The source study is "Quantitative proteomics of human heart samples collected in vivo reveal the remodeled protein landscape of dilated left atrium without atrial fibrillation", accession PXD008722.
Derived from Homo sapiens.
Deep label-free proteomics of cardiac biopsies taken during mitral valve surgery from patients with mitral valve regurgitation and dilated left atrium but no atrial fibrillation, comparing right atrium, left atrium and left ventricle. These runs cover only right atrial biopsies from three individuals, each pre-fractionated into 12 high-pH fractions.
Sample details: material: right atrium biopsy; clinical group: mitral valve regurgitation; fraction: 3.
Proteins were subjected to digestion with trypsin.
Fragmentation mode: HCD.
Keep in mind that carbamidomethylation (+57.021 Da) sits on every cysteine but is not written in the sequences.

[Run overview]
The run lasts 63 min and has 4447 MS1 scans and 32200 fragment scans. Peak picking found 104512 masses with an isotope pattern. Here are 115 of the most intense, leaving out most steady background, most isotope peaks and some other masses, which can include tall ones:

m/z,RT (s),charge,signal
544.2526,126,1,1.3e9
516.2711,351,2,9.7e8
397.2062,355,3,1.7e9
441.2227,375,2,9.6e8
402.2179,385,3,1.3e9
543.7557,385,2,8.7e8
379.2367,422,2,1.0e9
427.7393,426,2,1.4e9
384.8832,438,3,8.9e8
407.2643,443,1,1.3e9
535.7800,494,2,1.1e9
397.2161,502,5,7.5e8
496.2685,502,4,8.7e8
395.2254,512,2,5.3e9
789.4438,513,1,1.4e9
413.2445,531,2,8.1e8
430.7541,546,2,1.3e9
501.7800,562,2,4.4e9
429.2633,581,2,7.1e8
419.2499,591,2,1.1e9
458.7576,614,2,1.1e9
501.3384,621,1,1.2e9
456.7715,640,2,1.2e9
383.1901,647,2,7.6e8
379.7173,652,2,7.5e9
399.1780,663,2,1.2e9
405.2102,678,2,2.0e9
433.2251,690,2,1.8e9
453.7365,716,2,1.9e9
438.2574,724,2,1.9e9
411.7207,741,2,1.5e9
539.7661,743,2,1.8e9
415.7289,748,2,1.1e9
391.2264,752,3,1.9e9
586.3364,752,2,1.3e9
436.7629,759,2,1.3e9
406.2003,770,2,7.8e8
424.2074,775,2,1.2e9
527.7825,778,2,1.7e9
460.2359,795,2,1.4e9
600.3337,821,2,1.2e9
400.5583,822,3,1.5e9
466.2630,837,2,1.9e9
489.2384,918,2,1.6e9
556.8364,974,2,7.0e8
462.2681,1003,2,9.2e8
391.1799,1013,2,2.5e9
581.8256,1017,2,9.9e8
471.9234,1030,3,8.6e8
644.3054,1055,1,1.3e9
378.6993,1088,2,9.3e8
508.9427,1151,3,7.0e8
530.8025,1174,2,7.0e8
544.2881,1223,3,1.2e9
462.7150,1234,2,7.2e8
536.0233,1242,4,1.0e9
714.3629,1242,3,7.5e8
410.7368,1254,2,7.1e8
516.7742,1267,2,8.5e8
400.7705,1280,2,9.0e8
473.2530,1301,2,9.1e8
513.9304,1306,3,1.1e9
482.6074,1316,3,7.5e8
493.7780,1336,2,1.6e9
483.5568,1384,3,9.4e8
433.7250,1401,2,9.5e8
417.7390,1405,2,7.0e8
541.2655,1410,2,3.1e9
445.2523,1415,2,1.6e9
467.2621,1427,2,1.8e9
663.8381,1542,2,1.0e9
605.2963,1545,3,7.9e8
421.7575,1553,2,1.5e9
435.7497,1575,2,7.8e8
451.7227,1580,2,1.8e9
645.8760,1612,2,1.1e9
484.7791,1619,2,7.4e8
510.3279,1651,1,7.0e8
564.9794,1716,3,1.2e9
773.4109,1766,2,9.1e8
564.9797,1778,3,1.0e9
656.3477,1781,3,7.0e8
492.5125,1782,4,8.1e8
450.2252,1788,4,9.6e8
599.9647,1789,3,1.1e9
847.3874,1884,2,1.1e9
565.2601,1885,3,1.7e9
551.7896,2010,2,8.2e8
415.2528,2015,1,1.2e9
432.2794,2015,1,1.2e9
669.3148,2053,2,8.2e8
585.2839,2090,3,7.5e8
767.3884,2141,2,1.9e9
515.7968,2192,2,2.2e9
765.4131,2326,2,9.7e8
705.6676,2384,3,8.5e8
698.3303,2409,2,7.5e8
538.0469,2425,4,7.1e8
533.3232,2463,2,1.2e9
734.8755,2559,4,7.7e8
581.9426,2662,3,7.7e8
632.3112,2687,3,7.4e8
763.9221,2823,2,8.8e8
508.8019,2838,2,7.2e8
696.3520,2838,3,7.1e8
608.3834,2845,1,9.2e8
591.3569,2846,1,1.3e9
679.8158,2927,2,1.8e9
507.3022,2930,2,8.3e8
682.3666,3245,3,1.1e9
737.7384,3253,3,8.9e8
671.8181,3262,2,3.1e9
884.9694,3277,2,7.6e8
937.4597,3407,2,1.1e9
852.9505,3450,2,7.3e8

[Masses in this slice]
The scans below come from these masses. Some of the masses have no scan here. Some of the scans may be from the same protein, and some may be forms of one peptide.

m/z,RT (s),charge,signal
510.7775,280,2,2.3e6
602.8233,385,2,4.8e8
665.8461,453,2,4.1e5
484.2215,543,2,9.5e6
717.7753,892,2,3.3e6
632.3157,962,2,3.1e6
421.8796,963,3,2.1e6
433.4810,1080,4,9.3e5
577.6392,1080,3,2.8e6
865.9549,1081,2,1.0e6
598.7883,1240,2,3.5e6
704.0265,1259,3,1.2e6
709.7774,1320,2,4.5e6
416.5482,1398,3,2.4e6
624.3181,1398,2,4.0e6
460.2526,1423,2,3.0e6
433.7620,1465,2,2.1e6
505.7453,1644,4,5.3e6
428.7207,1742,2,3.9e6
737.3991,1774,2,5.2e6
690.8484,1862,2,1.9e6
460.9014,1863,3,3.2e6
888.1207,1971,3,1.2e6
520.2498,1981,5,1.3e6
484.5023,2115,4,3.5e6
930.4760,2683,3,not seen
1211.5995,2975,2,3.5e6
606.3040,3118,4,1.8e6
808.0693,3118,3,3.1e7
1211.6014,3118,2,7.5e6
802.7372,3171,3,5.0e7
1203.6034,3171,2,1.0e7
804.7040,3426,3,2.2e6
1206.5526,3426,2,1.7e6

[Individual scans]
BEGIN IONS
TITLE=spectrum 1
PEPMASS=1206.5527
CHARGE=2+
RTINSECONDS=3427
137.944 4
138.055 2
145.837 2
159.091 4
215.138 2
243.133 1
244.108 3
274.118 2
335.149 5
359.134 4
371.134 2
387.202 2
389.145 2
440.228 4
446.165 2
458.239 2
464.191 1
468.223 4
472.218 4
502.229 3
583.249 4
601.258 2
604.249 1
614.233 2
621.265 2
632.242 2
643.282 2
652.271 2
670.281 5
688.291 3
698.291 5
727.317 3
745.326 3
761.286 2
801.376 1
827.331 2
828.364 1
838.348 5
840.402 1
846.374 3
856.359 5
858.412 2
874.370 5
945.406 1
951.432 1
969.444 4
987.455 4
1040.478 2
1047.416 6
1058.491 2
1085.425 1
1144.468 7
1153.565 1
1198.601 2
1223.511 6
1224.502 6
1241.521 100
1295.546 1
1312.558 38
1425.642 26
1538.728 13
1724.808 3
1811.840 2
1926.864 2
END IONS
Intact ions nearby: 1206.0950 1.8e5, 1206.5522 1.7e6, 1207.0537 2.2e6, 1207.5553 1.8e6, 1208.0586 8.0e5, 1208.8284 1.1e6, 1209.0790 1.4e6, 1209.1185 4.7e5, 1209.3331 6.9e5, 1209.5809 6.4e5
Match: EIGWDSWIIAPPGYEAYECR, very high
Peak assignments: 159.091 is imm(W), 215.138 is a2, 243.133 is b2, 244.108 is GW internal, 274.118 is SW internal, 335.149 is y2, 359.134 is GWD internal, 371.134 is WDS-H2O internal, 387.202 is SWI internal, 389.145 is WDS internal, 446.165 is GWDS internal, 464.191 is y3, 468.223 is b4-H2O, 472.218 is IGWD internal, 502.229 is DSWI internal, 583.249 is b5-H2O, 601.258 is b5, 621.265 is y10++, 670.281 is b6-H2O, 688.291 is b6, 698.291 is y5, 827.331 is y6, 846.374 is a7, 856.359 is b7-H2O, 874.370 is b7, 969.444 is b8-H2O, 987.455 is b8, 1047.416 is y8, 1144.468 is y9, 1153.565 is b10-H2O, 1223.511 is y10-H2O, 1224.502 is y10-NH3, 1241.521 is y10, 1312.558 is y11, 1425.642 is y12, 1538.728 is y13, 1724.808 is y14, 1811.840 is y15, 1926.864 is y16

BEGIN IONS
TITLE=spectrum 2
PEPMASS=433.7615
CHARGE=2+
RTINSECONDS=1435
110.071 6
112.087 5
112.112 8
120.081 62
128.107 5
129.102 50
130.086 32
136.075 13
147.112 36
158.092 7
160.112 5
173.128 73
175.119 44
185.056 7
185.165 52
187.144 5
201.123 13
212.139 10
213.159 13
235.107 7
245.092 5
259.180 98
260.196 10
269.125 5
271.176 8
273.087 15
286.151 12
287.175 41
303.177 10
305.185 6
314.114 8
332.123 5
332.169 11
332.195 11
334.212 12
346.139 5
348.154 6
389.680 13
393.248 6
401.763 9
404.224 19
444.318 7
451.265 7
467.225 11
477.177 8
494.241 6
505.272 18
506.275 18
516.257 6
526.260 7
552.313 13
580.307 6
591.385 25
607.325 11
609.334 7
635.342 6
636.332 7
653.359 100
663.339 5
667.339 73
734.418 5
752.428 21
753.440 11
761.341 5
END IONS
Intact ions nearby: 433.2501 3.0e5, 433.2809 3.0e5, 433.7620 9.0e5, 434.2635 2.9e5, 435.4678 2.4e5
Match: M(ox)KFALLK, high
Peak assignments: 120.081 is imm(F), 129.102 is y1-H2O, 130.086 is y1-NH3, 147.112 is y1, 212.139 is b2-CH4SO, 260.196 is y2, 401.763 is parent-CH4SO++, 444.318 is y4, 494.241 is b4, 591.385 is y5, 607.325 is b5
Looks chimeric with: IVTTYIR/2 at m/z 433.26, with 175.119 is y1, 213.159 is b2, 451.265 is y3, 552.313 is y4, 653.359 is y5, 752.428 is y6

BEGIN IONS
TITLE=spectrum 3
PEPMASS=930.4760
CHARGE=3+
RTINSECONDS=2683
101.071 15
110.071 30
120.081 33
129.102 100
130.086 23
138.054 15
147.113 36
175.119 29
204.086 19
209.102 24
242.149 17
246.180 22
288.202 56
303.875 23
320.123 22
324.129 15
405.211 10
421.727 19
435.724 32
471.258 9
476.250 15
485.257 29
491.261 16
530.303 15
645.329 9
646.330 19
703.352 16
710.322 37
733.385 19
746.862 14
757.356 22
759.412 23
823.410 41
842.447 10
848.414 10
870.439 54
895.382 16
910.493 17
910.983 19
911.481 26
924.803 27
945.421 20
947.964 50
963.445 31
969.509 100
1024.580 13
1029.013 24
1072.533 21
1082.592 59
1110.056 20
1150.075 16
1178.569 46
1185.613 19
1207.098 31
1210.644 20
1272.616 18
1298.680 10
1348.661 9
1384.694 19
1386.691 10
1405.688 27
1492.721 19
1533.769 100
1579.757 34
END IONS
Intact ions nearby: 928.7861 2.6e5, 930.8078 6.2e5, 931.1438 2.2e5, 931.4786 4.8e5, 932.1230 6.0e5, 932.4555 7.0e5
Match: GTGREQQIVIQSSGGLSKDDIENMVK, very high
Peak assignments: 101.071 is imm(Q), 129.102 is y1-H2O, 130.086 is y1-NH3, 147.113 is y1, 242.149 is QI internal, 246.180 is y2, 435.724 is b8++, 476.250 is b9-H2O++, 485.257 is b9++, 491.261 is y4, 646.330 is y11++, 703.352 is y13++, 733.385 is y6, 746.862 is y14++, 757.356 is b7, 842.447 is a8, 848.414 is y7, 870.439 is b8, 924.803 is parent-NH3+++, 945.421 is y8-H2O, 963.445 is y8, 969.509 is b9, 1029.013 is b20++, 1072.533 is y20-NH3++, 1082.592 is b10, 1150.075 is b22++, 1178.569 is y10, 1207.098 is b23++, 1210.644 is b11, 1272.616 is b24++, 1348.661 is y12, 1405.688 is y13, 1492.721 is y14, 1579.757 is y15

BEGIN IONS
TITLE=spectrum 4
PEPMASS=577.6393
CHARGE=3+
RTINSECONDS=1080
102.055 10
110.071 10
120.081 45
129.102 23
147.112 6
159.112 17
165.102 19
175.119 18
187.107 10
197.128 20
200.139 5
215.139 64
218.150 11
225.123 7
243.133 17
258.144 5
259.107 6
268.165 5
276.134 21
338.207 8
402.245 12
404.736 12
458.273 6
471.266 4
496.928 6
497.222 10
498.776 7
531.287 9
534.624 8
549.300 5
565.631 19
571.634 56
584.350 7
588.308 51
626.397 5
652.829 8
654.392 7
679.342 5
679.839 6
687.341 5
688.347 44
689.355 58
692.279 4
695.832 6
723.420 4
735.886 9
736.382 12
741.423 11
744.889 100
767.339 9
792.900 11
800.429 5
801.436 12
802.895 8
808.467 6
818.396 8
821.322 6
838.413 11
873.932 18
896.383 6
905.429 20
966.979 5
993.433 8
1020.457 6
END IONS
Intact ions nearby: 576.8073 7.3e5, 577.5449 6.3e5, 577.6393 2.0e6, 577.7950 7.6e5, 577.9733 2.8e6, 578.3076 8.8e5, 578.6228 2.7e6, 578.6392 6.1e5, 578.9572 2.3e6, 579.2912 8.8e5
Match: ELLARKDSETGENIR, very high
Peak assignments: 102.055 is a1, 175.119 is y1, 215.139 is a2, 225.123 is b2-H2O, 243.133 is b2, 338.207 is b3-H2O, 402.245 is y3, 404.736 is b7-H2O++, 471.266 is ARKD internal, 496.928 is y13+++, 531.287 is y4, 534.624 is y14+++, 571.634 is parent-H2O+++, 588.308 is y5, 652.829 is y11++, 679.342 is y12-H2O++, 679.839 is y12-NH3++, 688.347 is y12++, 689.355 is y6, 735.886 is y13-H2O++, 736.382 is y13-NH3++, 744.889 is y13++, 801.436 is y14++, 808.467 is b7-H2O, 818.396 is y7, 905.429 is y8, 1020.457 is y9

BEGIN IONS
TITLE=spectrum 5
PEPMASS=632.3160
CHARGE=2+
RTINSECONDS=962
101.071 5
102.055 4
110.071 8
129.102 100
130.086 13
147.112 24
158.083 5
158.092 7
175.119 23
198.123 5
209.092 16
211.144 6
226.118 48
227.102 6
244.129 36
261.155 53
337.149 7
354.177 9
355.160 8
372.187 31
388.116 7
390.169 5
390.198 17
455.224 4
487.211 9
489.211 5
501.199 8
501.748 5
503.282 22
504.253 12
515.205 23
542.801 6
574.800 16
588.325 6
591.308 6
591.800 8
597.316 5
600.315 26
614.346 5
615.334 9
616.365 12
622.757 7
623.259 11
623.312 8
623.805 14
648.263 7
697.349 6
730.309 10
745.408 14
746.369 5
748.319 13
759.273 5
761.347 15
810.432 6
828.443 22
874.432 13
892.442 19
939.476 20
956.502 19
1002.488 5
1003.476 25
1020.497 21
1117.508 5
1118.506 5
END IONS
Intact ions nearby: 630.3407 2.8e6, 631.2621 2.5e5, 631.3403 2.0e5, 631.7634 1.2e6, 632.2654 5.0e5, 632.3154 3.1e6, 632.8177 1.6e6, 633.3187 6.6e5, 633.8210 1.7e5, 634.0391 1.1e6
Match: DKQM(ox)ELLENK, very high
Peak assignments: 101.071 is imm(Q), 102.055 is imm(E), 129.102 is y1-H2O, 130.086 is y1-NH3, 147.112 is y1, 226.118 is b2-H2O, 227.102 is b2-NH3, 244.129 is b2, 261.155 is y2, 354.177 is b3-H2O, 355.160 is b3-NH3, 372.187 is b3, 390.169 is M(ox)EL internal, 390.198 is y3, 455.224 is b4-CH4SO, 501.748 is y8-H2O++, 503.282 is y4, 542.801 is y9-CH4SO++, 574.800 is y9++, 600.315 is parent-CH4SO++, 616.365 is y5, 623.312 is parent-H2O++, 623.805 is parent-NH3++, 648.263 is b5, 697.349 is b6-CH4SO, 745.408 is y6, 761.347 is b6, 810.432 is b7-CH4SO, 828.443 is y7-CH4SO, 874.432 is b7, 892.442 is y7, 939.476 is b8-CH4SO, 956.502 is y8-CH4SO, 1002.488 is y8-H2O, 1003.476 is b8, 1020.497 is y8, 1117.508 is b9, 1118.506 is b9 M+1

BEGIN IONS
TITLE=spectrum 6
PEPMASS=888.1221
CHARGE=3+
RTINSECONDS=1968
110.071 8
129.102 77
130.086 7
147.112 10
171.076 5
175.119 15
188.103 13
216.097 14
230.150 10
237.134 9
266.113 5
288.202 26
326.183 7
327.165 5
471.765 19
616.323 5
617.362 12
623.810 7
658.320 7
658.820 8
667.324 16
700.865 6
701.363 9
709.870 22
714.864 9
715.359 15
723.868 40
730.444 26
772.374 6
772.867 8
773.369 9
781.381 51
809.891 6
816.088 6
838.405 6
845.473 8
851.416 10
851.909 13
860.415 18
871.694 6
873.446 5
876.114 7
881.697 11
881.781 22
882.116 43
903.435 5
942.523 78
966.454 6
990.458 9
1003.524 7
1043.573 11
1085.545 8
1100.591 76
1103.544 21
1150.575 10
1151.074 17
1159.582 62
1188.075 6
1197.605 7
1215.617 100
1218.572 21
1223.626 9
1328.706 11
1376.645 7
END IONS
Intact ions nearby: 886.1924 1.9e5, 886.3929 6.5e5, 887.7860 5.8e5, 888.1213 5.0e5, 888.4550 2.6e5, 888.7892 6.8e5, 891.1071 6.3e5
Match: NTKPYRKDENSIN(deam)GTPDITVEIR picked at isotope +1, high
Peak assignments: 175.119 is y1, 188.103 is a2, 216.097 is b2, 230.150 is TK internal, 288.202 is y2, 326.183 is b3-H2O, 327.165 is b3-NH3, 471.765 is y8++, 617.362 is y5, 623.810 is b10++, 658.320 is b11-H2O++, 658.820 is b11-NH3++, 667.324 is b11++, 714.864 is b12-H2O++, 715.359 is b12-NH3++, 723.868 is b12++, 730.444 is y6, 772.374 is b13-H2O++, 772.867 is b13-NH3++, 773.369 is b13-NH3++ M+1, 781.381 is b13++, 809.891 is b14++, 816.088 is y21+++, 845.473 is y7, 851.416 is b15-H2O++, 851.909 is b15-NH3++, 860.415 is b15++, 881.781 is parent-H2O+++, 882.116 is parent-NH3+++, 942.523 is y8, 966.454 is b17++, 1003.524 is b8, 1043.573 is y9, 1100.591 is y10, 1150.575 is y20-H2O++, 1151.074 is y20-NH3++, 1159.582 is y20++, 1197.605 is y11-H2O, 1215.617 is y11, 1223.626 is y21++, 1328.706 is y12

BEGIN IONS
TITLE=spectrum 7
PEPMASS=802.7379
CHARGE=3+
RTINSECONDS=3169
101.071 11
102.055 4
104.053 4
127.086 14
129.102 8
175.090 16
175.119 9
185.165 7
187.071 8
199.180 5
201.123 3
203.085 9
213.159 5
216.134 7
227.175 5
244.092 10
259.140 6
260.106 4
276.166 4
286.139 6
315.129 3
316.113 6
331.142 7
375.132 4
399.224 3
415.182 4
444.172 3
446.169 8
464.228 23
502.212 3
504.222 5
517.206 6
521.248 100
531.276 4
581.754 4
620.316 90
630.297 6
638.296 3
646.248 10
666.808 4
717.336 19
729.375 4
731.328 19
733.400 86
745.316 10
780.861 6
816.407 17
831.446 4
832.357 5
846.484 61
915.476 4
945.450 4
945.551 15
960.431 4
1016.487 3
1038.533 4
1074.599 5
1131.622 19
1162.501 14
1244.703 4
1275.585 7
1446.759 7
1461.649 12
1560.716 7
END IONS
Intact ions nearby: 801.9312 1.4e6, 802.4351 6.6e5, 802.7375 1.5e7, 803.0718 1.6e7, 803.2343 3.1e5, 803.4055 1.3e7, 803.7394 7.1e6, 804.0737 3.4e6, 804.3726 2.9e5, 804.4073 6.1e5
Match: AMQDAEVSKSDIGEVILVGGMTR, very high
Peak assignments: 101.071 is imm(Q), 102.055 is imm(E), 104.053 is imm(M), 175.090 is a2, 175.119 is y1, 185.165 is VI-CO internal, 187.071 is DA internal, 199.180 is IL-CO internal, 203.085 is b2, 213.159 is VI internal, 216.134 is SK internal, 227.175 is IL internal, 244.092 is QD internal, 259.140 is y2-NH3, 260.106 is MQ internal, 276.166 is y2, 286.139 is DIG internal, 315.129 is QDA internal, 316.113 is DAE internal, 331.142 is b3, 375.132 is MQD internal, 399.224 is IGEV internal, 415.182 is DAEV internal, 444.172 is QDAE internal, 446.169 is b4, 464.228 is y4, 504.222 is y5-NH3, 517.206 is b5, 521.248 is y5, 581.754 is b11++, 620.316 is y6, 638.296 is b12++, 646.248 is b6, 666.808 is b13++, 731.328 is b14++, 733.400 is y7, 745.316 is b7, 780.861 is b15++, 831.446 is y16++, 846.484 is y8, 945.551 is y9, 1038.533 is y20++, 1074.599 is y10, 1131.622 is y11, 1162.501 is b11, 1244.703 is y12, 1275.585 is b12, 1446.759 is y14, 1461.649 is b14, 1560.716 is b15

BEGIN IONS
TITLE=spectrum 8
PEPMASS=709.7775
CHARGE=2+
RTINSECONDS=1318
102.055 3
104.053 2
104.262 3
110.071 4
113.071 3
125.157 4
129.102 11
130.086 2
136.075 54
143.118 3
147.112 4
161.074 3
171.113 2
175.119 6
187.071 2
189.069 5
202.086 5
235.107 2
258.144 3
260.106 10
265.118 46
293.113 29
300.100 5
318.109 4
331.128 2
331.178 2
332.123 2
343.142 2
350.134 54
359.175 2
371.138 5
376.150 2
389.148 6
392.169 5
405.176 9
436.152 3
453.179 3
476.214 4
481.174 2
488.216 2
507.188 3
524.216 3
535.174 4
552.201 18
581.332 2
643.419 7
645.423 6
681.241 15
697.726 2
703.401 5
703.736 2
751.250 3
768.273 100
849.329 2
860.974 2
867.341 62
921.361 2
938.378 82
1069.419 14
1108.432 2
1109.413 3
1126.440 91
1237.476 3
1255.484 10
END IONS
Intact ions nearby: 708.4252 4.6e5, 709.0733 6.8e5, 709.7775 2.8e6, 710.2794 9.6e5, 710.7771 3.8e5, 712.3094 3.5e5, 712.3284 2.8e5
Match: YEGMAVSECGCR, very high
Peak assignments: 102.055 is imm(E), 104.053 is imm(M), 136.075 is imm(Y), 143.118 is AV-CO internal, 161.074 is GM-CO internal, 171.113 is AV internal, 175.119 is y1, 187.071 is EG internal, 189.069 is GM internal, 258.144 is AVS internal, 260.106 is GMA internal, 265.118 is a2, 293.113 is b2, 300.100 is EGM-H2O internal, 318.109 is EGM internal, 332.123 is b3-H2O, 350.134 is b3, 359.175 is GMAV internal, 389.148 is EGMA internal, 392.169 is y3, 453.179 is a4, 481.174 is b4, 535.174 is y4-NH3, 552.201 is y4, 681.241 is y5, 751.250 is y6-NH3, 768.273 is y6, 921.361 is y8-NH3, 938.378 is y8, 1069.419 is y9, 1108.432 is y10-H2O, 1109.413 is y10-NH3, 1126.440 is y10, 1237.476 is y11-H2O, 1255.484 is y11

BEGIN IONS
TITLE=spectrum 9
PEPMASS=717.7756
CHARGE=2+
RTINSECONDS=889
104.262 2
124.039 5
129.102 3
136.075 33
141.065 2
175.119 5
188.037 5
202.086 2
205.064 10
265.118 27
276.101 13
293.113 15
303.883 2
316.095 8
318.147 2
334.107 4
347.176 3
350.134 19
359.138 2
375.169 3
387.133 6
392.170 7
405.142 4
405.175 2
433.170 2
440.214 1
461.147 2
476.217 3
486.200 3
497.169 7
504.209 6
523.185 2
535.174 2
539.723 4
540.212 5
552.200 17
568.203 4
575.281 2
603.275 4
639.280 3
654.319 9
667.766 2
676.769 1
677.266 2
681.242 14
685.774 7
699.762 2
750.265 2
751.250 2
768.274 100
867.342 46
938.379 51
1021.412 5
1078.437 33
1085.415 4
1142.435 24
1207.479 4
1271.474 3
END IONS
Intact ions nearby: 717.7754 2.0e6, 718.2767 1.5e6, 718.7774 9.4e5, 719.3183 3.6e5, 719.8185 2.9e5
Relative to scan 8, this peptide measures about 16.00 Da heavier. Shared peaks include that scan's b2, b3, y1, y3, y4, y5, y6 and y8. Moved by the same mass: that scan's b4 to 497.169, y9 to 1085.415, y10 to 1142.435, y11 to 1271.474.
Match: YEGM(ox)AVSECGCR, very high
Peak assignments: 136.075 is imm(Y), 175.119 is y1, 205.064 is GM(ox) internal, 265.118 is a2, 276.101 is GM(ox)A internal, 293.113 is b2, 316.095 is EGM(ox)-H2O internal, 318.147 is M(ox)AV internal, 334.107 is EGM(ox) internal, 350.134 is b3, 375.169 is GM(ox)AV internal, 392.170 is y3, 405.142 is EGM(ox)A internal, 433.170 is b4-CH4SO, 497.169 is b4, 504.209 is b5-CH4SO, 535.174 is y4-NH3, 540.212 is a5, 552.200 is y4, 568.203 is b5, 603.275 is b6-CH4SO, 681.242 is y5, 685.774 is parent-CH4SO++, 750.265 is y6-H2O, 751.250 is y6-NH3, 768.274 is y6, 867.342 is y7, 938.379 is y8, 1021.412 is y9-CH4SO, 1078.437 is y10-CH4SO, 1085.415 is y9, 1142.435 is y10, 1207.479 is y11-CH4SO, 1271.474 is y11

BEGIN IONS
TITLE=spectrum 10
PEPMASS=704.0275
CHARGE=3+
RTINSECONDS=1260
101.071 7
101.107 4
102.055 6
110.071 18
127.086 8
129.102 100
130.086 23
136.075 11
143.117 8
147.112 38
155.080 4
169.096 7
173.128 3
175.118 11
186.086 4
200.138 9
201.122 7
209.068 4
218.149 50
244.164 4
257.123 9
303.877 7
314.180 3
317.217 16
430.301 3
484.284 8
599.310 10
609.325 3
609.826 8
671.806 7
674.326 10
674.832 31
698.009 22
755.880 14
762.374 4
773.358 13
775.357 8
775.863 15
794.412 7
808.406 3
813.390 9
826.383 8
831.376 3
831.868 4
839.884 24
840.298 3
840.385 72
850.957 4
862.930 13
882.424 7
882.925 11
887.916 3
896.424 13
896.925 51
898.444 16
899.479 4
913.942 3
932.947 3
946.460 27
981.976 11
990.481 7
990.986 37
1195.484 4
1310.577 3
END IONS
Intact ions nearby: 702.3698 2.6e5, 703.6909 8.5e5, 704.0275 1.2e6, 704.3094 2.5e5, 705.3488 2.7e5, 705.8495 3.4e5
Match: unknown

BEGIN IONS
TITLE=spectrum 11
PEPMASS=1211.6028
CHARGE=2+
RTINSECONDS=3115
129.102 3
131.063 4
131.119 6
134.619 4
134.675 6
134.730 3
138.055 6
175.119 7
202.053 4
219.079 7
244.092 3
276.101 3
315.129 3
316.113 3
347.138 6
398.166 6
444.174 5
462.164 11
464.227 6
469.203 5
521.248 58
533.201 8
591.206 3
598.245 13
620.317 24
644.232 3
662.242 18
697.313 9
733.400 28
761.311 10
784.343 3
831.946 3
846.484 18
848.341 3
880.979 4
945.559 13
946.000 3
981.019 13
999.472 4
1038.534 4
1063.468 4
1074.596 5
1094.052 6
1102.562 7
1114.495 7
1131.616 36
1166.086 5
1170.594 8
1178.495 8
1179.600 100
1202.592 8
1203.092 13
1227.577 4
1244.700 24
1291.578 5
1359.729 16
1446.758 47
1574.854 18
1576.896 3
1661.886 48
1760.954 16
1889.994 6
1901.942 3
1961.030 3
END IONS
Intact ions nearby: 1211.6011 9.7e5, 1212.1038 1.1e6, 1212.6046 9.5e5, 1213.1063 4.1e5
Compared with scan 7, the neutral mass is about 16.00 Da heavier. The peaks in common include scan 7's y7, y8, y9, y10, y11, y12, y14 and y20++. Shifted by that mass: scan 7's b2 to 219.079, b3 to 347.138, b4 to 462.164, b5 to 533.201, b6 to 662.242.
Match: AM(ox)QDAEVSKSDIGEVILVGGMTR, very high
Peak assignments: 175.119 is y1, 219.079 is b2, 244.092 is QD internal, 276.101 is M(ox)Q internal, 315.129 is QDA internal, 316.113 is DAE internal, 347.138 is b3, 398.166 is b4-CH4SO, 444.174 is QDAE internal, 462.164 is b4, 464.227 is y4, 469.203 is b5-CH4SO, 521.248 is y5, 533.201 is b5, 598.245 is b6-CH4SO, 620.317 is y6, 644.232 is b6-H2O, 662.242 is b6, 697.313 is b7-CH4SO, 733.400 is y7, 761.311 is b7, 784.343 is b8-CH4SO, 846.484 is y8, 848.341 is b8, 880.979 is y17++, 945.559 is y9, 981.019 is y19++, 999.472 is b10-CH4SO, 1038.534 is y20++, 1063.468 is b10, 1074.596 is y10, 1094.052 is y21-NH3++, 1102.562 is y21++, 1114.495 is b11-CH4SO, 1131.616 is y11, 1178.495 is b11, 1179.600 is parent-CH4SO++, 1202.592 is parent-H2O++, 1203.092 is parent-NH3++, 1227.577 is b12-CH4SO, 1244.700 is y12, 1291.578 is b12, 1359.729 is y13, 1446.758 is y14, 1574.854 is y15, 1661.886 is y16, 1760.954 is y17, 1889.994 is y18, 1901.942 is b18, 1961.030 is y19

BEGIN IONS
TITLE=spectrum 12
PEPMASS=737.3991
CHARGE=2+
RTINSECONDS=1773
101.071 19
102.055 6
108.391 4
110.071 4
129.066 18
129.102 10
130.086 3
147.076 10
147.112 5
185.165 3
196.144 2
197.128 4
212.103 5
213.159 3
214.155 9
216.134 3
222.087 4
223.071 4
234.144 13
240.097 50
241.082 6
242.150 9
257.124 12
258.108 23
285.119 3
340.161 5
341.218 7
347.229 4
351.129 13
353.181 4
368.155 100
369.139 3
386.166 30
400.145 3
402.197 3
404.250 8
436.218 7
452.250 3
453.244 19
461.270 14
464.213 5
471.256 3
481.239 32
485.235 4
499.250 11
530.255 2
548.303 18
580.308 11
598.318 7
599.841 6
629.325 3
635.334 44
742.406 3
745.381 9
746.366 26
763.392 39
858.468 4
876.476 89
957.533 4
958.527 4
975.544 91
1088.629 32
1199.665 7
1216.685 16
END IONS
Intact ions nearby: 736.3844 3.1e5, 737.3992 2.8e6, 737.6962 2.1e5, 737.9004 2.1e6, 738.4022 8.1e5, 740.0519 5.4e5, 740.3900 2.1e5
Match: EQQIVIQSSGGLSK, very high
Peak assignments: 101.071 is imm(Q), 102.055 is a1, 129.102 is y1-H2O, 130.086 is y1-NH3, 147.112 is y1, 185.165 is IV-CO internal, 213.159 is IV internal, 214.155 is QI-CO internal, 216.134 is y2-H2O, 234.144 is y2, 240.097 is b2-H2O, 241.082 is b2-NH3, 242.150 is QI internal, 257.124 is QQ internal, 258.108 is b2, 341.218 is QIV internal, 347.229 is y3, 368.155 is b3-H2O, 369.139 is b3-NH3, 386.166 is b3, 404.250 is y4, 461.270 is y5, 471.256 is a4, 481.239 is b4-H2O, 499.250 is b4, 548.303 is y6, 580.308 is b5-H2O, 598.318 is b5, 599.841 is y12-H2O++, 635.334 is y7, 745.381 is y8-H2O, 746.366 is y8-NH3, 763.392 is y8, 858.468 is y9-H2O, 876.476 is y9, 957.533 is y10-H2O, 958.527 is y10-NH3, 975.544 is y10, 1088.629 is y11, 1199.665 is y12-NH3, 1216.685 is y12

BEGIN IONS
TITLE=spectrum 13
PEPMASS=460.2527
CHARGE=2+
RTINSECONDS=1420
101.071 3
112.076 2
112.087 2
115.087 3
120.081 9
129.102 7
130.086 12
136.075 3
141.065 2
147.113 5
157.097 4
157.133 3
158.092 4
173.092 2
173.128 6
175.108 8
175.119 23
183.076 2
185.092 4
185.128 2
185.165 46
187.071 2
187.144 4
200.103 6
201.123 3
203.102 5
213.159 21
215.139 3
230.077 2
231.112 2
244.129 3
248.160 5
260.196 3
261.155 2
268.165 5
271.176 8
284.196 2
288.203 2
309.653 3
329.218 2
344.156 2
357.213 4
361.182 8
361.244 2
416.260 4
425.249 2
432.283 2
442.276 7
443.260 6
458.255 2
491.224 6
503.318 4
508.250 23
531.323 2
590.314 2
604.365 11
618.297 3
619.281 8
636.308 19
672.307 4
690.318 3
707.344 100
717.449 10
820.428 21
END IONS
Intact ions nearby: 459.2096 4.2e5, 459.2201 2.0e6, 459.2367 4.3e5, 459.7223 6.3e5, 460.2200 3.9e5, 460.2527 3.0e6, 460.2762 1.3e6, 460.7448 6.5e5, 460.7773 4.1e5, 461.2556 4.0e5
Match: VLAQFGER, very high
Peak assignments: 101.071 is imm(Q), 112.087 is imm(R-NH3), 120.081 is imm(F), 157.133 is LA-CO internal, 158.092 is y1-NH3, 175.119 is y1, 185.128 is LA internal, 185.165 is a2, 187.071 is GE internal, 200.103 is AQ internal, 213.159 is b2, 284.196 is b3, 309.653 is y5-H2O++, 344.156 is y3-NH3, 361.182 is y3, 491.224 is y4-NH3, 508.250 is y4, 618.297 is y5-H2O, 619.281 is y5-NH3, 636.308 is y5, 690.318 is y6-NH3, 707.344 is y6, 820.428 is y7

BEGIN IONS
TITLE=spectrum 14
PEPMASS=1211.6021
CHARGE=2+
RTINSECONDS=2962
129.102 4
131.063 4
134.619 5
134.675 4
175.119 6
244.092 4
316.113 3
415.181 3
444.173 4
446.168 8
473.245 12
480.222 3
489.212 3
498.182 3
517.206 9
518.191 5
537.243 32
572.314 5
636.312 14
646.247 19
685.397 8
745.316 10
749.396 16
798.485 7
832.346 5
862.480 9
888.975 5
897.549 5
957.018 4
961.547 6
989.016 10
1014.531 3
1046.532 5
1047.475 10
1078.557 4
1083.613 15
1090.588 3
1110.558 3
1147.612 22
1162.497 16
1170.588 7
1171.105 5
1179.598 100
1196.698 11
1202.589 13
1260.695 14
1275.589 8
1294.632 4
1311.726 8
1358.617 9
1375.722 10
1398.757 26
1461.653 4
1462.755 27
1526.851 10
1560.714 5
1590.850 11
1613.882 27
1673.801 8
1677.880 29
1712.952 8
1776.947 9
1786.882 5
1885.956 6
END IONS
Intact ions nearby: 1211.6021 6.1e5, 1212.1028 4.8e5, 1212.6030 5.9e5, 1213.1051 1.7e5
Relative to scan 7, the neutral mass is about 16.00 Da heavier. The peaks in common include that scan's b5, b6, b7, b11, b12, b14, b15 and y1. Shifted by that mass: that scan's y4 to 480.222, y5 to 537.243, y6 to 636.312, y7 to 749.396, y8 to 862.480.
Match: AMQDAEVSKSDIGEVILVGGM(ox)TR, very high
Peak assignments: 175.119 is y1, 244.092 is QD internal, 316.113 is DAE internal, 415.181 is DAEV internal, 444.173 is QDAE internal, 446.168 is b4, 473.245 is y5-CH4SO, 480.222 is y4, 489.212 is a5, 517.206 is b5, 537.243 is y5, 572.314 is y6-CH4SO, 636.312 is y6, 646.247 is b6, 685.397 is y7-CH4SO, 745.316 is b7, 749.396 is y7, 798.485 is y8-CH4SO, 832.346 is b8, 862.480 is y8, 888.975 is y17++, 897.549 is y9-CH4SO, 957.018 is y19-CH4SO++, 961.547 is y9, 989.016 is y19++, 1014.531 is y20-CH4SO++, 1046.532 is y20++, 1047.475 is b10, 1078.557 is y21-CH4SO++, 1083.613 is y11-CH4SO, 1090.588 is y10, 1110.558 is y21++, 1147.612 is y11, 1162.497 is b11, 1179.598 is parent-CH4SO++, 1196.698 is y12-CH4SO, 1202.589 is parent-H2O++, 1260.695 is y12, 1275.589 is b12, 1311.726 is y13-CH4SO, 1375.722 is y13, 1398.757 is y14-CH4SO, 1461.653 is b14, 1462.755 is y14, 1526.851 is y15-CH4SO, 1560.714 is b15, 1590.850 is y15, 1613.882 is y16-CH4SO, 1673.801 is b16, 1677.880 is y16, 1712.952 is y17-CH4SO, 1776.947 is y17, 1786.882 is b17, 1885.956 is b18

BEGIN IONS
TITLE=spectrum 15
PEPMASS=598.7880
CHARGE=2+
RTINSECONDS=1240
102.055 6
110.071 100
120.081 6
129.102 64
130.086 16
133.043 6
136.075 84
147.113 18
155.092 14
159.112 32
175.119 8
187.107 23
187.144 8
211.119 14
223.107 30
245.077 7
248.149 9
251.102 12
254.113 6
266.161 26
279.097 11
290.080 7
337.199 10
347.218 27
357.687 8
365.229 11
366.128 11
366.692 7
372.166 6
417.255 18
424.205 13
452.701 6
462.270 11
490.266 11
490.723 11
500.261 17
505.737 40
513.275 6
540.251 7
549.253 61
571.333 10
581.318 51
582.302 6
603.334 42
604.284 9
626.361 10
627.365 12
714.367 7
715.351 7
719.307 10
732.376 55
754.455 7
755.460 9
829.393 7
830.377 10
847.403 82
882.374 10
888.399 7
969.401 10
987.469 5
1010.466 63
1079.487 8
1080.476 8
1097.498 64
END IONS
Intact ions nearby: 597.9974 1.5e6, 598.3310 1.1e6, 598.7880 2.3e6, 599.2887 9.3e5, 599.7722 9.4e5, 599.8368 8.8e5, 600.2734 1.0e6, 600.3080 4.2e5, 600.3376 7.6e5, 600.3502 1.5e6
Match: VSYDEWNRK, very high
Peak assignments: 102.055 is imm(E), 129.102 is y1-H2O, 130.086 is y1-NH3, 136.075 is imm(Y), 147.113 is y1, 159.112 is a2, 187.107 is b2, 223.107 is SY-CO internal, 245.077 is DE internal, 251.102 is SY internal, 279.097 is YD internal, 357.687 is y5-H2O++, 366.128 is SYD internal, 366.692 is y5++, 417.255 is y3, 424.205 is y6++, 505.737 is y7++, 540.251 is y8-H2O++, 549.253 is y8++, 603.334 is y4, 714.367 is y5-H2O, 715.351 is y5-NH3, 732.376 is y5, 829.393 is y6-H2O, 830.377 is y6-NH3, 847.403 is y6, 1010.466 is y7, 1079.487 is y8-H2O, 1080.476 is y8-NH3, 1097.498 is y8

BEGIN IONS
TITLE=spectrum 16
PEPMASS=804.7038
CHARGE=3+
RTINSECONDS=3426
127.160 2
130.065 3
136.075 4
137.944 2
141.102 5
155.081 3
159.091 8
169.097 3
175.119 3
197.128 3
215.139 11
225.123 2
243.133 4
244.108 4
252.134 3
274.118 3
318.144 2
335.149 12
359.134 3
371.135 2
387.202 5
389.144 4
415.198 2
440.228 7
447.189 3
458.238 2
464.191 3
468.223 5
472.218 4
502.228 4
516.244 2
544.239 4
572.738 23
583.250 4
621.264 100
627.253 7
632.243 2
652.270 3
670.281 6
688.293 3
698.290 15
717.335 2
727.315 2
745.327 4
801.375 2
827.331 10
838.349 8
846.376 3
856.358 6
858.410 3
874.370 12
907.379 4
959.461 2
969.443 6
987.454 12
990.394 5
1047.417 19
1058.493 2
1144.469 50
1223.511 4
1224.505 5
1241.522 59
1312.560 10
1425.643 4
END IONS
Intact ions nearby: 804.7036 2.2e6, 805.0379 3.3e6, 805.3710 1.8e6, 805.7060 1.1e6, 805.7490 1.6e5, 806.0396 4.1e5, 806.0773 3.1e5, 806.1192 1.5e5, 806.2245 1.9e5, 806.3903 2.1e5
Same neutral mass as scan 1, at another charge and at about the same time. Recurring here: scan 1's y5, y6, y8, y9, y10, y10++, y11 and y12.
Match: EIGWDSWIIAPPGYEAYECR, very high
Peak assignments: 136.075 is imm(Y), 141.102 is AP-CO internal, 155.081 is PG internal, 159.091 is imm(W), 169.097 is AP internal, 175.119 is y1, 215.139 is a2, 225.123 is b2-H2O, 243.133 is b2, 244.108 is GW internal, 252.134 is PPG internal, 274.118 is SW internal, 318.144 is PGY internal, 335.149 is y2, 359.134 is GWD internal, 371.135 is WDS-H2O internal, 387.202 is SWI internal, 389.144 is WDS internal, 415.198 is PPGY internal, 447.189 is PGYE internal, 464.191 is y3, 468.223 is b4-H2O, 472.218 is IGWD internal, 502.228 is DSWI internal, 544.239 is PPGYE internal, 572.738 is y9++, 583.250 is b5-H2O, 621.264 is y10++, 627.253 is y4, 670.281 is b6-H2O, 688.293 is b6, 698.290 is y5, 827.331 is y6, 846.376 is a7, 856.358 is b7-H2O, 874.370 is b7, 959.461 is a8, 969.443 is b8-H2O, 987.454 is b8, 990.394 is y7, 1047.417 is y8, 1144.469 is y9, 1223.511 is y10-H2O, 1224.505 is y10-NH3, 1241.522 is y10, 1312.560 is y11, 1425.643 is y12

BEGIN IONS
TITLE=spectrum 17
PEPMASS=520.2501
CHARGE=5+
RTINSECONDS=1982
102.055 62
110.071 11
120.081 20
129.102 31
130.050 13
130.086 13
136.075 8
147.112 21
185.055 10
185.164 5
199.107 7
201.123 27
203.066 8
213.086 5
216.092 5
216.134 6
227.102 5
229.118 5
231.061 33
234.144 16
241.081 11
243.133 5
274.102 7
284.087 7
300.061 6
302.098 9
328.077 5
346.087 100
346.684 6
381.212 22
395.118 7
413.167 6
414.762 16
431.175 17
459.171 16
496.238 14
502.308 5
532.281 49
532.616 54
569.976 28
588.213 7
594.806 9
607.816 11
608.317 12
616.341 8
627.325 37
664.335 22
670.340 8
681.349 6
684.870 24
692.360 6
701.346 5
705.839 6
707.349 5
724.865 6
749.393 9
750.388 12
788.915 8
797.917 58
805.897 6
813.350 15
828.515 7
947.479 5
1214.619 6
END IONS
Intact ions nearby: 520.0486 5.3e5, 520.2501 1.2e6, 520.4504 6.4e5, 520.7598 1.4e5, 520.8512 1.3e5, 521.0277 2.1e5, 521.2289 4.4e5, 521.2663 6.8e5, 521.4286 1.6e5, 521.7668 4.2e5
Match: DDDIEEGDLPEHKRPSAPVDFSK picked at isotope +1, very high
Peak assignments: 102.055 is imm(E), 110.071 is imm(H), 120.081 is imm(F), 129.102 is y1-H2O, 130.086 is y1-NH3, 147.112 is y1, 199.107 is PE-CO internal, 201.123 is DI-CO internal, 203.066 is a2, 216.134 is y2-H2O, 227.102 is PE internal, 229.118 is DI internal, 231.061 is b2, 234.144 is y2, 243.133 is IE internal, 284.087 is EGD-H2O internal, 302.098 is EGD internal, 328.077 is b3-H2O, 346.087 is b3, 346.684 is y6++, 381.212 is y3, 431.175 is a4, 459.171 is b4, 496.238 is y4, 532.281 is y14+++, 532.616 is y14+++ M+1, 569.976 is y15+++, 588.213 is b5, 608.317 is y16+++, 616.341 is y11++, 627.325 is y17+++, 670.340 is y18+++, 684.870 is y12++, 692.360 is y6, 749.393 is y13++, 788.915 is y14-H2O++, 797.917 is y14++, 947.479 is y9

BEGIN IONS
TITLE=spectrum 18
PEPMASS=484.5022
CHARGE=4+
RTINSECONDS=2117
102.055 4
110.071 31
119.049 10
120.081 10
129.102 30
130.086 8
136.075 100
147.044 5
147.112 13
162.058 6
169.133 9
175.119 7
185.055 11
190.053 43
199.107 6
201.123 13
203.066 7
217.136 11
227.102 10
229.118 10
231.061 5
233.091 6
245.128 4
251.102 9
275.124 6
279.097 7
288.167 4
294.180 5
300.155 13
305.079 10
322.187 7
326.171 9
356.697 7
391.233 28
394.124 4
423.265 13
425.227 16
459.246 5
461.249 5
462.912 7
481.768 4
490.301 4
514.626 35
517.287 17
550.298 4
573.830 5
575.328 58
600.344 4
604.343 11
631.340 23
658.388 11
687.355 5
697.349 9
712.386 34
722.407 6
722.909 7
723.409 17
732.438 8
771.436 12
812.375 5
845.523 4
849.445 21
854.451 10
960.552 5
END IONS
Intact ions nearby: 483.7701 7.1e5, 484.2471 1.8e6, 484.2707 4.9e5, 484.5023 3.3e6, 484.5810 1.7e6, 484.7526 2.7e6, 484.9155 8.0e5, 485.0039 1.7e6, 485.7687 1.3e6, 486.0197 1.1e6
Match: YDDPEVQKDIKNVPFK, very high
Peak assignments: 102.055 is imm(E), 120.081 is imm(F), 129.102 is y1-H2O, 130.086 is y1-NH3, 136.075 is imm(Y), 147.112 is y1, 251.102 is a2, 279.097 is b2, 294.180 is y2, 326.171 is PEV internal, 391.233 is y3, 394.124 is b3, 423.265 is y7++, 490.301 is y4, 514.626 is y13+++, 600.344 is y10-NH3++, 604.343 is y5, 658.388 is y11++, 697.349 is PEVQKD internal, 722.909 is y12++, 732.438 is y6, 771.436 is y13++, 845.523 is y7, 960.552 is y8

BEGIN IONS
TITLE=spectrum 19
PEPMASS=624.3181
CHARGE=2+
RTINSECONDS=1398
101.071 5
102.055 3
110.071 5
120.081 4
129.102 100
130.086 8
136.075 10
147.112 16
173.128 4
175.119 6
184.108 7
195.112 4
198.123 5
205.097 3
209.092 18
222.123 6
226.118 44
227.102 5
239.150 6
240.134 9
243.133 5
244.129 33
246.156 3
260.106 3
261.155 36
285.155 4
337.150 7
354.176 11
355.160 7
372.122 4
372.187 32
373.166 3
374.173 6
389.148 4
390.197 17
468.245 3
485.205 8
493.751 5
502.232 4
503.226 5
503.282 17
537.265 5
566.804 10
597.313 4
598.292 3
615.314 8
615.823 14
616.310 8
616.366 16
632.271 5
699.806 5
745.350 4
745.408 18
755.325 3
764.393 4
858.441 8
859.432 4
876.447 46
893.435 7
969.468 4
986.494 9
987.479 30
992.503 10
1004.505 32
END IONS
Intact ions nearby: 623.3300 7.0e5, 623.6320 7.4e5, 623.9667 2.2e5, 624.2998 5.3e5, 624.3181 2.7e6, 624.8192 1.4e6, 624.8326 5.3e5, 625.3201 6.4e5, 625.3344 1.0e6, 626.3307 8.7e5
Against scan 5, the neutral mass is about 16.00 Da lighter. Shared peaks include scan 5's b2, b3, y1, y2, y3, y4, y5 and y6. Shifted by that mass: that scan's b5 to 632.271, b6 to 745.350, b7 to 858.441, b8 to 987.479, y7 to 876.447.
Match: DKQMELLENK, very high
Peak assignments: 101.071 is imm(Q), 102.055 is imm(E), 129.102 is y1-H2O, 130.086 is y1-NH3, 147.112 is y1, 226.118 is b2-H2O, 227.102 is b2-NH3, 243.133 is EL internal, 244.129 is b2, 260.106 is QM internal, 261.155 is y2, 354.176 is b3-H2O, 355.160 is b3-NH3, 372.187 is b3, 374.173 is MEL internal, 389.148 is QME internal, 390.197 is y3, 493.751 is y8-H2O++, 502.232 is QMEL internal, 503.226 is b4, 503.282 is y4, 566.804 is y9++, 615.314 is parent-H2O++, 616.366 is y5, 632.271 is b5, 745.350 is b6, 745.408 is y6, 858.441 is b7, 876.447 is y7, 969.468 is b8-H2O, 986.494 is y8-H2O, 987.479 is b8, 1004.505 is y8

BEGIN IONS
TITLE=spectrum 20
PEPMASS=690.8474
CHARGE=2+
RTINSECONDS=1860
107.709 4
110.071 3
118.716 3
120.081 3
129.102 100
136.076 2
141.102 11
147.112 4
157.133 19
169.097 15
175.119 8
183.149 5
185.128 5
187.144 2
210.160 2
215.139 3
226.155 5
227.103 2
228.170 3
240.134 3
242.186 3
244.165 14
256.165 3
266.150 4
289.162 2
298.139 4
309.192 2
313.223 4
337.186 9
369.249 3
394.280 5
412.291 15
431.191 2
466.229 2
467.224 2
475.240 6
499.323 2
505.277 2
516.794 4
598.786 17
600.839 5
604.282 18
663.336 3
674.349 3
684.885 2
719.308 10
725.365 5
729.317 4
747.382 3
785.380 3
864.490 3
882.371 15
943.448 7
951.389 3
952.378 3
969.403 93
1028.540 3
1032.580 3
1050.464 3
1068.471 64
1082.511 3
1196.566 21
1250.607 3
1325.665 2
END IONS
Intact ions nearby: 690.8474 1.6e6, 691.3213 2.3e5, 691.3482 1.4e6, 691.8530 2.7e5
Match: AIKVSYDEWNR, very high
Peak assignments: 136.076 is imm(Y), 157.133 is a2, 175.119 is y1, 185.128 is b2, 228.170 is KV internal, 242.186 is IK internal, 289.162 is y2, 313.223 is b3, 394.280 is b4-H2O, 412.291 is b4, 475.240 is y3, 499.323 is b5, 598.786 is y9++, 604.282 is y4, 719.308 is y5, 882.371 is y6, 951.389 is y7-H2O, 952.378 is y7-NH3, 969.403 is y7, 1050.464 is y8-H2O, 1068.471 is y8, 1196.566 is y9

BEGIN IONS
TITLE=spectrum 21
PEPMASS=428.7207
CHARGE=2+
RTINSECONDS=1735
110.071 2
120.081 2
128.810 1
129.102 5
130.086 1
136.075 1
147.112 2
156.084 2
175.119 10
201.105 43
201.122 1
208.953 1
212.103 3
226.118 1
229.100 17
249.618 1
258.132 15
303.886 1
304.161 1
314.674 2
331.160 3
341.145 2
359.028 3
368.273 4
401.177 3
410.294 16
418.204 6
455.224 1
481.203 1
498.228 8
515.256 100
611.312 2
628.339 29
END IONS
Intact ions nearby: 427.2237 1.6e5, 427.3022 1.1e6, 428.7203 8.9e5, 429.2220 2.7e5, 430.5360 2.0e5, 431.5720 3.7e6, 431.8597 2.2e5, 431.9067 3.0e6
Match: MPLPDGAR, very high
Peak assignments: 175.119 is y1, 201.105 is a2, 229.100 is b2, 249.618 is y5-NH3++, 258.132 is y5++, 314.674 is y6++, 341.145 is PDGA internal, 401.177 is y4-NH3, 418.204 is y4, 498.228 is y5-NH3, 515.256 is y5, 611.312 is y6-NH3, 628.339 is y6

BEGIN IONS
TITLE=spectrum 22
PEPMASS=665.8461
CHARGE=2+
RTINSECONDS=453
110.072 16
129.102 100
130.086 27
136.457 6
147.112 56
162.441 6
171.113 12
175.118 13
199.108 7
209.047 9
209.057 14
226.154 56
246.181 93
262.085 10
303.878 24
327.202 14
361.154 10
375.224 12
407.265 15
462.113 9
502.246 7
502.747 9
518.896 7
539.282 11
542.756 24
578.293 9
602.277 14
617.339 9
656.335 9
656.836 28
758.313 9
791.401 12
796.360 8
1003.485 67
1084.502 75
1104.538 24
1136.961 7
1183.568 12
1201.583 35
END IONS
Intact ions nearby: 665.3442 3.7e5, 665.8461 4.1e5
Match: KPTPDKCAADVK picked at isotope +1, very high
Peak assignments: 129.102 is y1-H2O, 130.086 is y1-NH3, 147.112 is y1, 171.113 is PT-CO internal, 199.108 is PT internal, 226.154 is b2, 246.181 is y2, 327.202 is b3, 502.246 is y9++, 502.747 is y9++ M+1, 539.282 is b5, 542.756 is b10++, 656.335 is parent-H2O++, 656.836 is parent-NH3++, 791.401 is y7, 1003.485 is y9, 1084.502 is b10, 1104.538 is y10, 1183.568 is b11, 1201.583 is y11

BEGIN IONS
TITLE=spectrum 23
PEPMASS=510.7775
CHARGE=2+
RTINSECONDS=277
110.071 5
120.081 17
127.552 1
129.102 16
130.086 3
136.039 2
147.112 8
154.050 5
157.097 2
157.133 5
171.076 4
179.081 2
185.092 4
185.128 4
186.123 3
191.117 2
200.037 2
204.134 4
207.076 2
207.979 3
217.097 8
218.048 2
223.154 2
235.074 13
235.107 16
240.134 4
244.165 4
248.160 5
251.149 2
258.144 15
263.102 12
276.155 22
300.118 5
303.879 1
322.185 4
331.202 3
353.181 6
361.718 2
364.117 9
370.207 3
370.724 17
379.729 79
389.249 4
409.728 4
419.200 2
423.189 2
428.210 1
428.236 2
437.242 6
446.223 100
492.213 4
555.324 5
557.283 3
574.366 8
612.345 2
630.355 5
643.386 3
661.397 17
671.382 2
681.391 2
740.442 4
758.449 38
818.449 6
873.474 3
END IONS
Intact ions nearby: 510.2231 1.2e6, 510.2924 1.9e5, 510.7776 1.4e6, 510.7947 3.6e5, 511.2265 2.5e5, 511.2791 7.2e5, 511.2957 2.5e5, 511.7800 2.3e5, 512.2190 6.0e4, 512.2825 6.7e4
Match: FDPSGKGKGK, very high
Peak assignments: 120.081 is imm(F), 129.102 is y1-H2O, 130.086 is y1-NH3, 147.112 is y1, 157.097 is PS-CO internal, 185.092 is PS internal, 186.123 is y2-H2O, 204.134 is y2, 235.107 is a2, 263.102 is b2, 300.118 is DPS internal, 331.202 is y7++, 370.207 is PSGK internal, 370.724 is y8-H2O++, 379.729 is y8++, 389.249 is y4, 428.236 is y9-H2O++, 437.242 is y9++, 555.324 is PSGKGK internal, 574.366 is y6, 643.386 is y7-H2O, 661.397 is y7, 740.442 is y8-H2O, 758.449 is y8, 873.474 is y9

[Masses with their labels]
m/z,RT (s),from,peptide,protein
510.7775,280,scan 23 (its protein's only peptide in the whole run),FDPSGKGKGK,TPPP (rests on one peptide)
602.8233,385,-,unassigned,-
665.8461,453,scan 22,KPTPDKCAADVK picked at isotope +1,PLPBP
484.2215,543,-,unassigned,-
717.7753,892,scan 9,YEGM(ox)AVSECGCR,BMP10
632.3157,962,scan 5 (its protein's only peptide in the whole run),DKQM(ox)ELLENK,HTATIP2 (rests on one peptide)
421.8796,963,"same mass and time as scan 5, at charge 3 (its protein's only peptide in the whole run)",DKQM(ox)ELLENK,HTATIP2 (rests on one peptide)
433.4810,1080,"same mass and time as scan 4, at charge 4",ELLARKDSETGENIR,HSPA9
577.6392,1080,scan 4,ELLARKDSETGENIR,HSPA9
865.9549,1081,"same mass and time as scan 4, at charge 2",ELLARKDSETGENIR,HSPA9
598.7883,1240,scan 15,VSYDEWNRK,AGL
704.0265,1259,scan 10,unassigned,-
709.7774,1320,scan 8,YEGMAVSECGCR,BMP10
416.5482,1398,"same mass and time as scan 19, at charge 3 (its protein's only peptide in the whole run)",DKQMELLENK,HTATIP2 (rests on one peptide)
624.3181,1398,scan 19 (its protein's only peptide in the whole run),DKQMELLENK,HTATIP2 (rests on one peptide)
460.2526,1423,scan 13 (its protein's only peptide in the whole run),VLAQFGER,NISCH (rests on one peptide)
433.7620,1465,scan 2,M(ox)KFALLK,PDIA6
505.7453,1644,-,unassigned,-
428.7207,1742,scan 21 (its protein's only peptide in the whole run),MPLPDGAR,KCNT1 (or a close relative) (rests on one peptide)
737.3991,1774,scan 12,EQQIVIQSSGGLSK,HSPA9
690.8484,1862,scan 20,AIKVSYDEWNR,AGL
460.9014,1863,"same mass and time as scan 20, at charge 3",AIKVSYDEWNR,AGL
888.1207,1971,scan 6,NTKPYRKDENSIN(deam)GTPDITVEIR picked at isotope +1,AGL
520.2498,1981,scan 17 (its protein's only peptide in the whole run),DDDIEEGDLPEHKRPSAPVDFSK picked at isotope +1,MESD (rests on one peptide)
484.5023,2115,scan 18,YDDPEVQKDIKNVPFK,HSPA9
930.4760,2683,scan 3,GTGREQQIVIQSSGGLSKDDIENMVK,HSPA9
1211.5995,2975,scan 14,AMQDAEVSKSDIGEVILVGGM(ox)TR,HSPA9
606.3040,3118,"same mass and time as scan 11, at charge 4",AM(ox)QDAEVSKSDIGEVILVGGMTR,HSPA9
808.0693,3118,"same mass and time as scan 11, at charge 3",AM(ox)QDAEVSKSDIGEVILVGGMTR,HSPA9
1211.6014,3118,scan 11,AM(ox)QDAEVSKSDIGEVILVGGMTR,HSPA9
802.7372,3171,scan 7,AMQDAEVSKSDIGEVILVGGMTR,HSPA9
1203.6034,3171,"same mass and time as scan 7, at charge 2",AMQDAEVSKSDIGEVILVGGMTR,HSPA9
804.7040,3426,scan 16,EIGWDSWIIAPPGYEAYECR,BMP10
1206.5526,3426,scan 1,EIGWDSWIIAPPGYEAYECR,BMP10

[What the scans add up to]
- Scans 1, 8, 9 and 16: 2 peptides of Bone morphogenetic protein 10 (BMP10, O95393). These scans cover residues 334-353 and 413-424 of its 424 residues.
- Scans 3, 4, 7, 11, 12, 14 and 18: 5 peptides of Stress-70 protein, mitochondrial (HSPA9, P38646). These scans cover residues 128-143, 369-391, 538-563 and 620-634 of its 679 residues.
- Scans 6, 15 and 20: 3 peptides of Glycogen debranching enzyme (AGL, P35573). These scans cover residues 785-807 and 1319-1330 of its 1532 residues.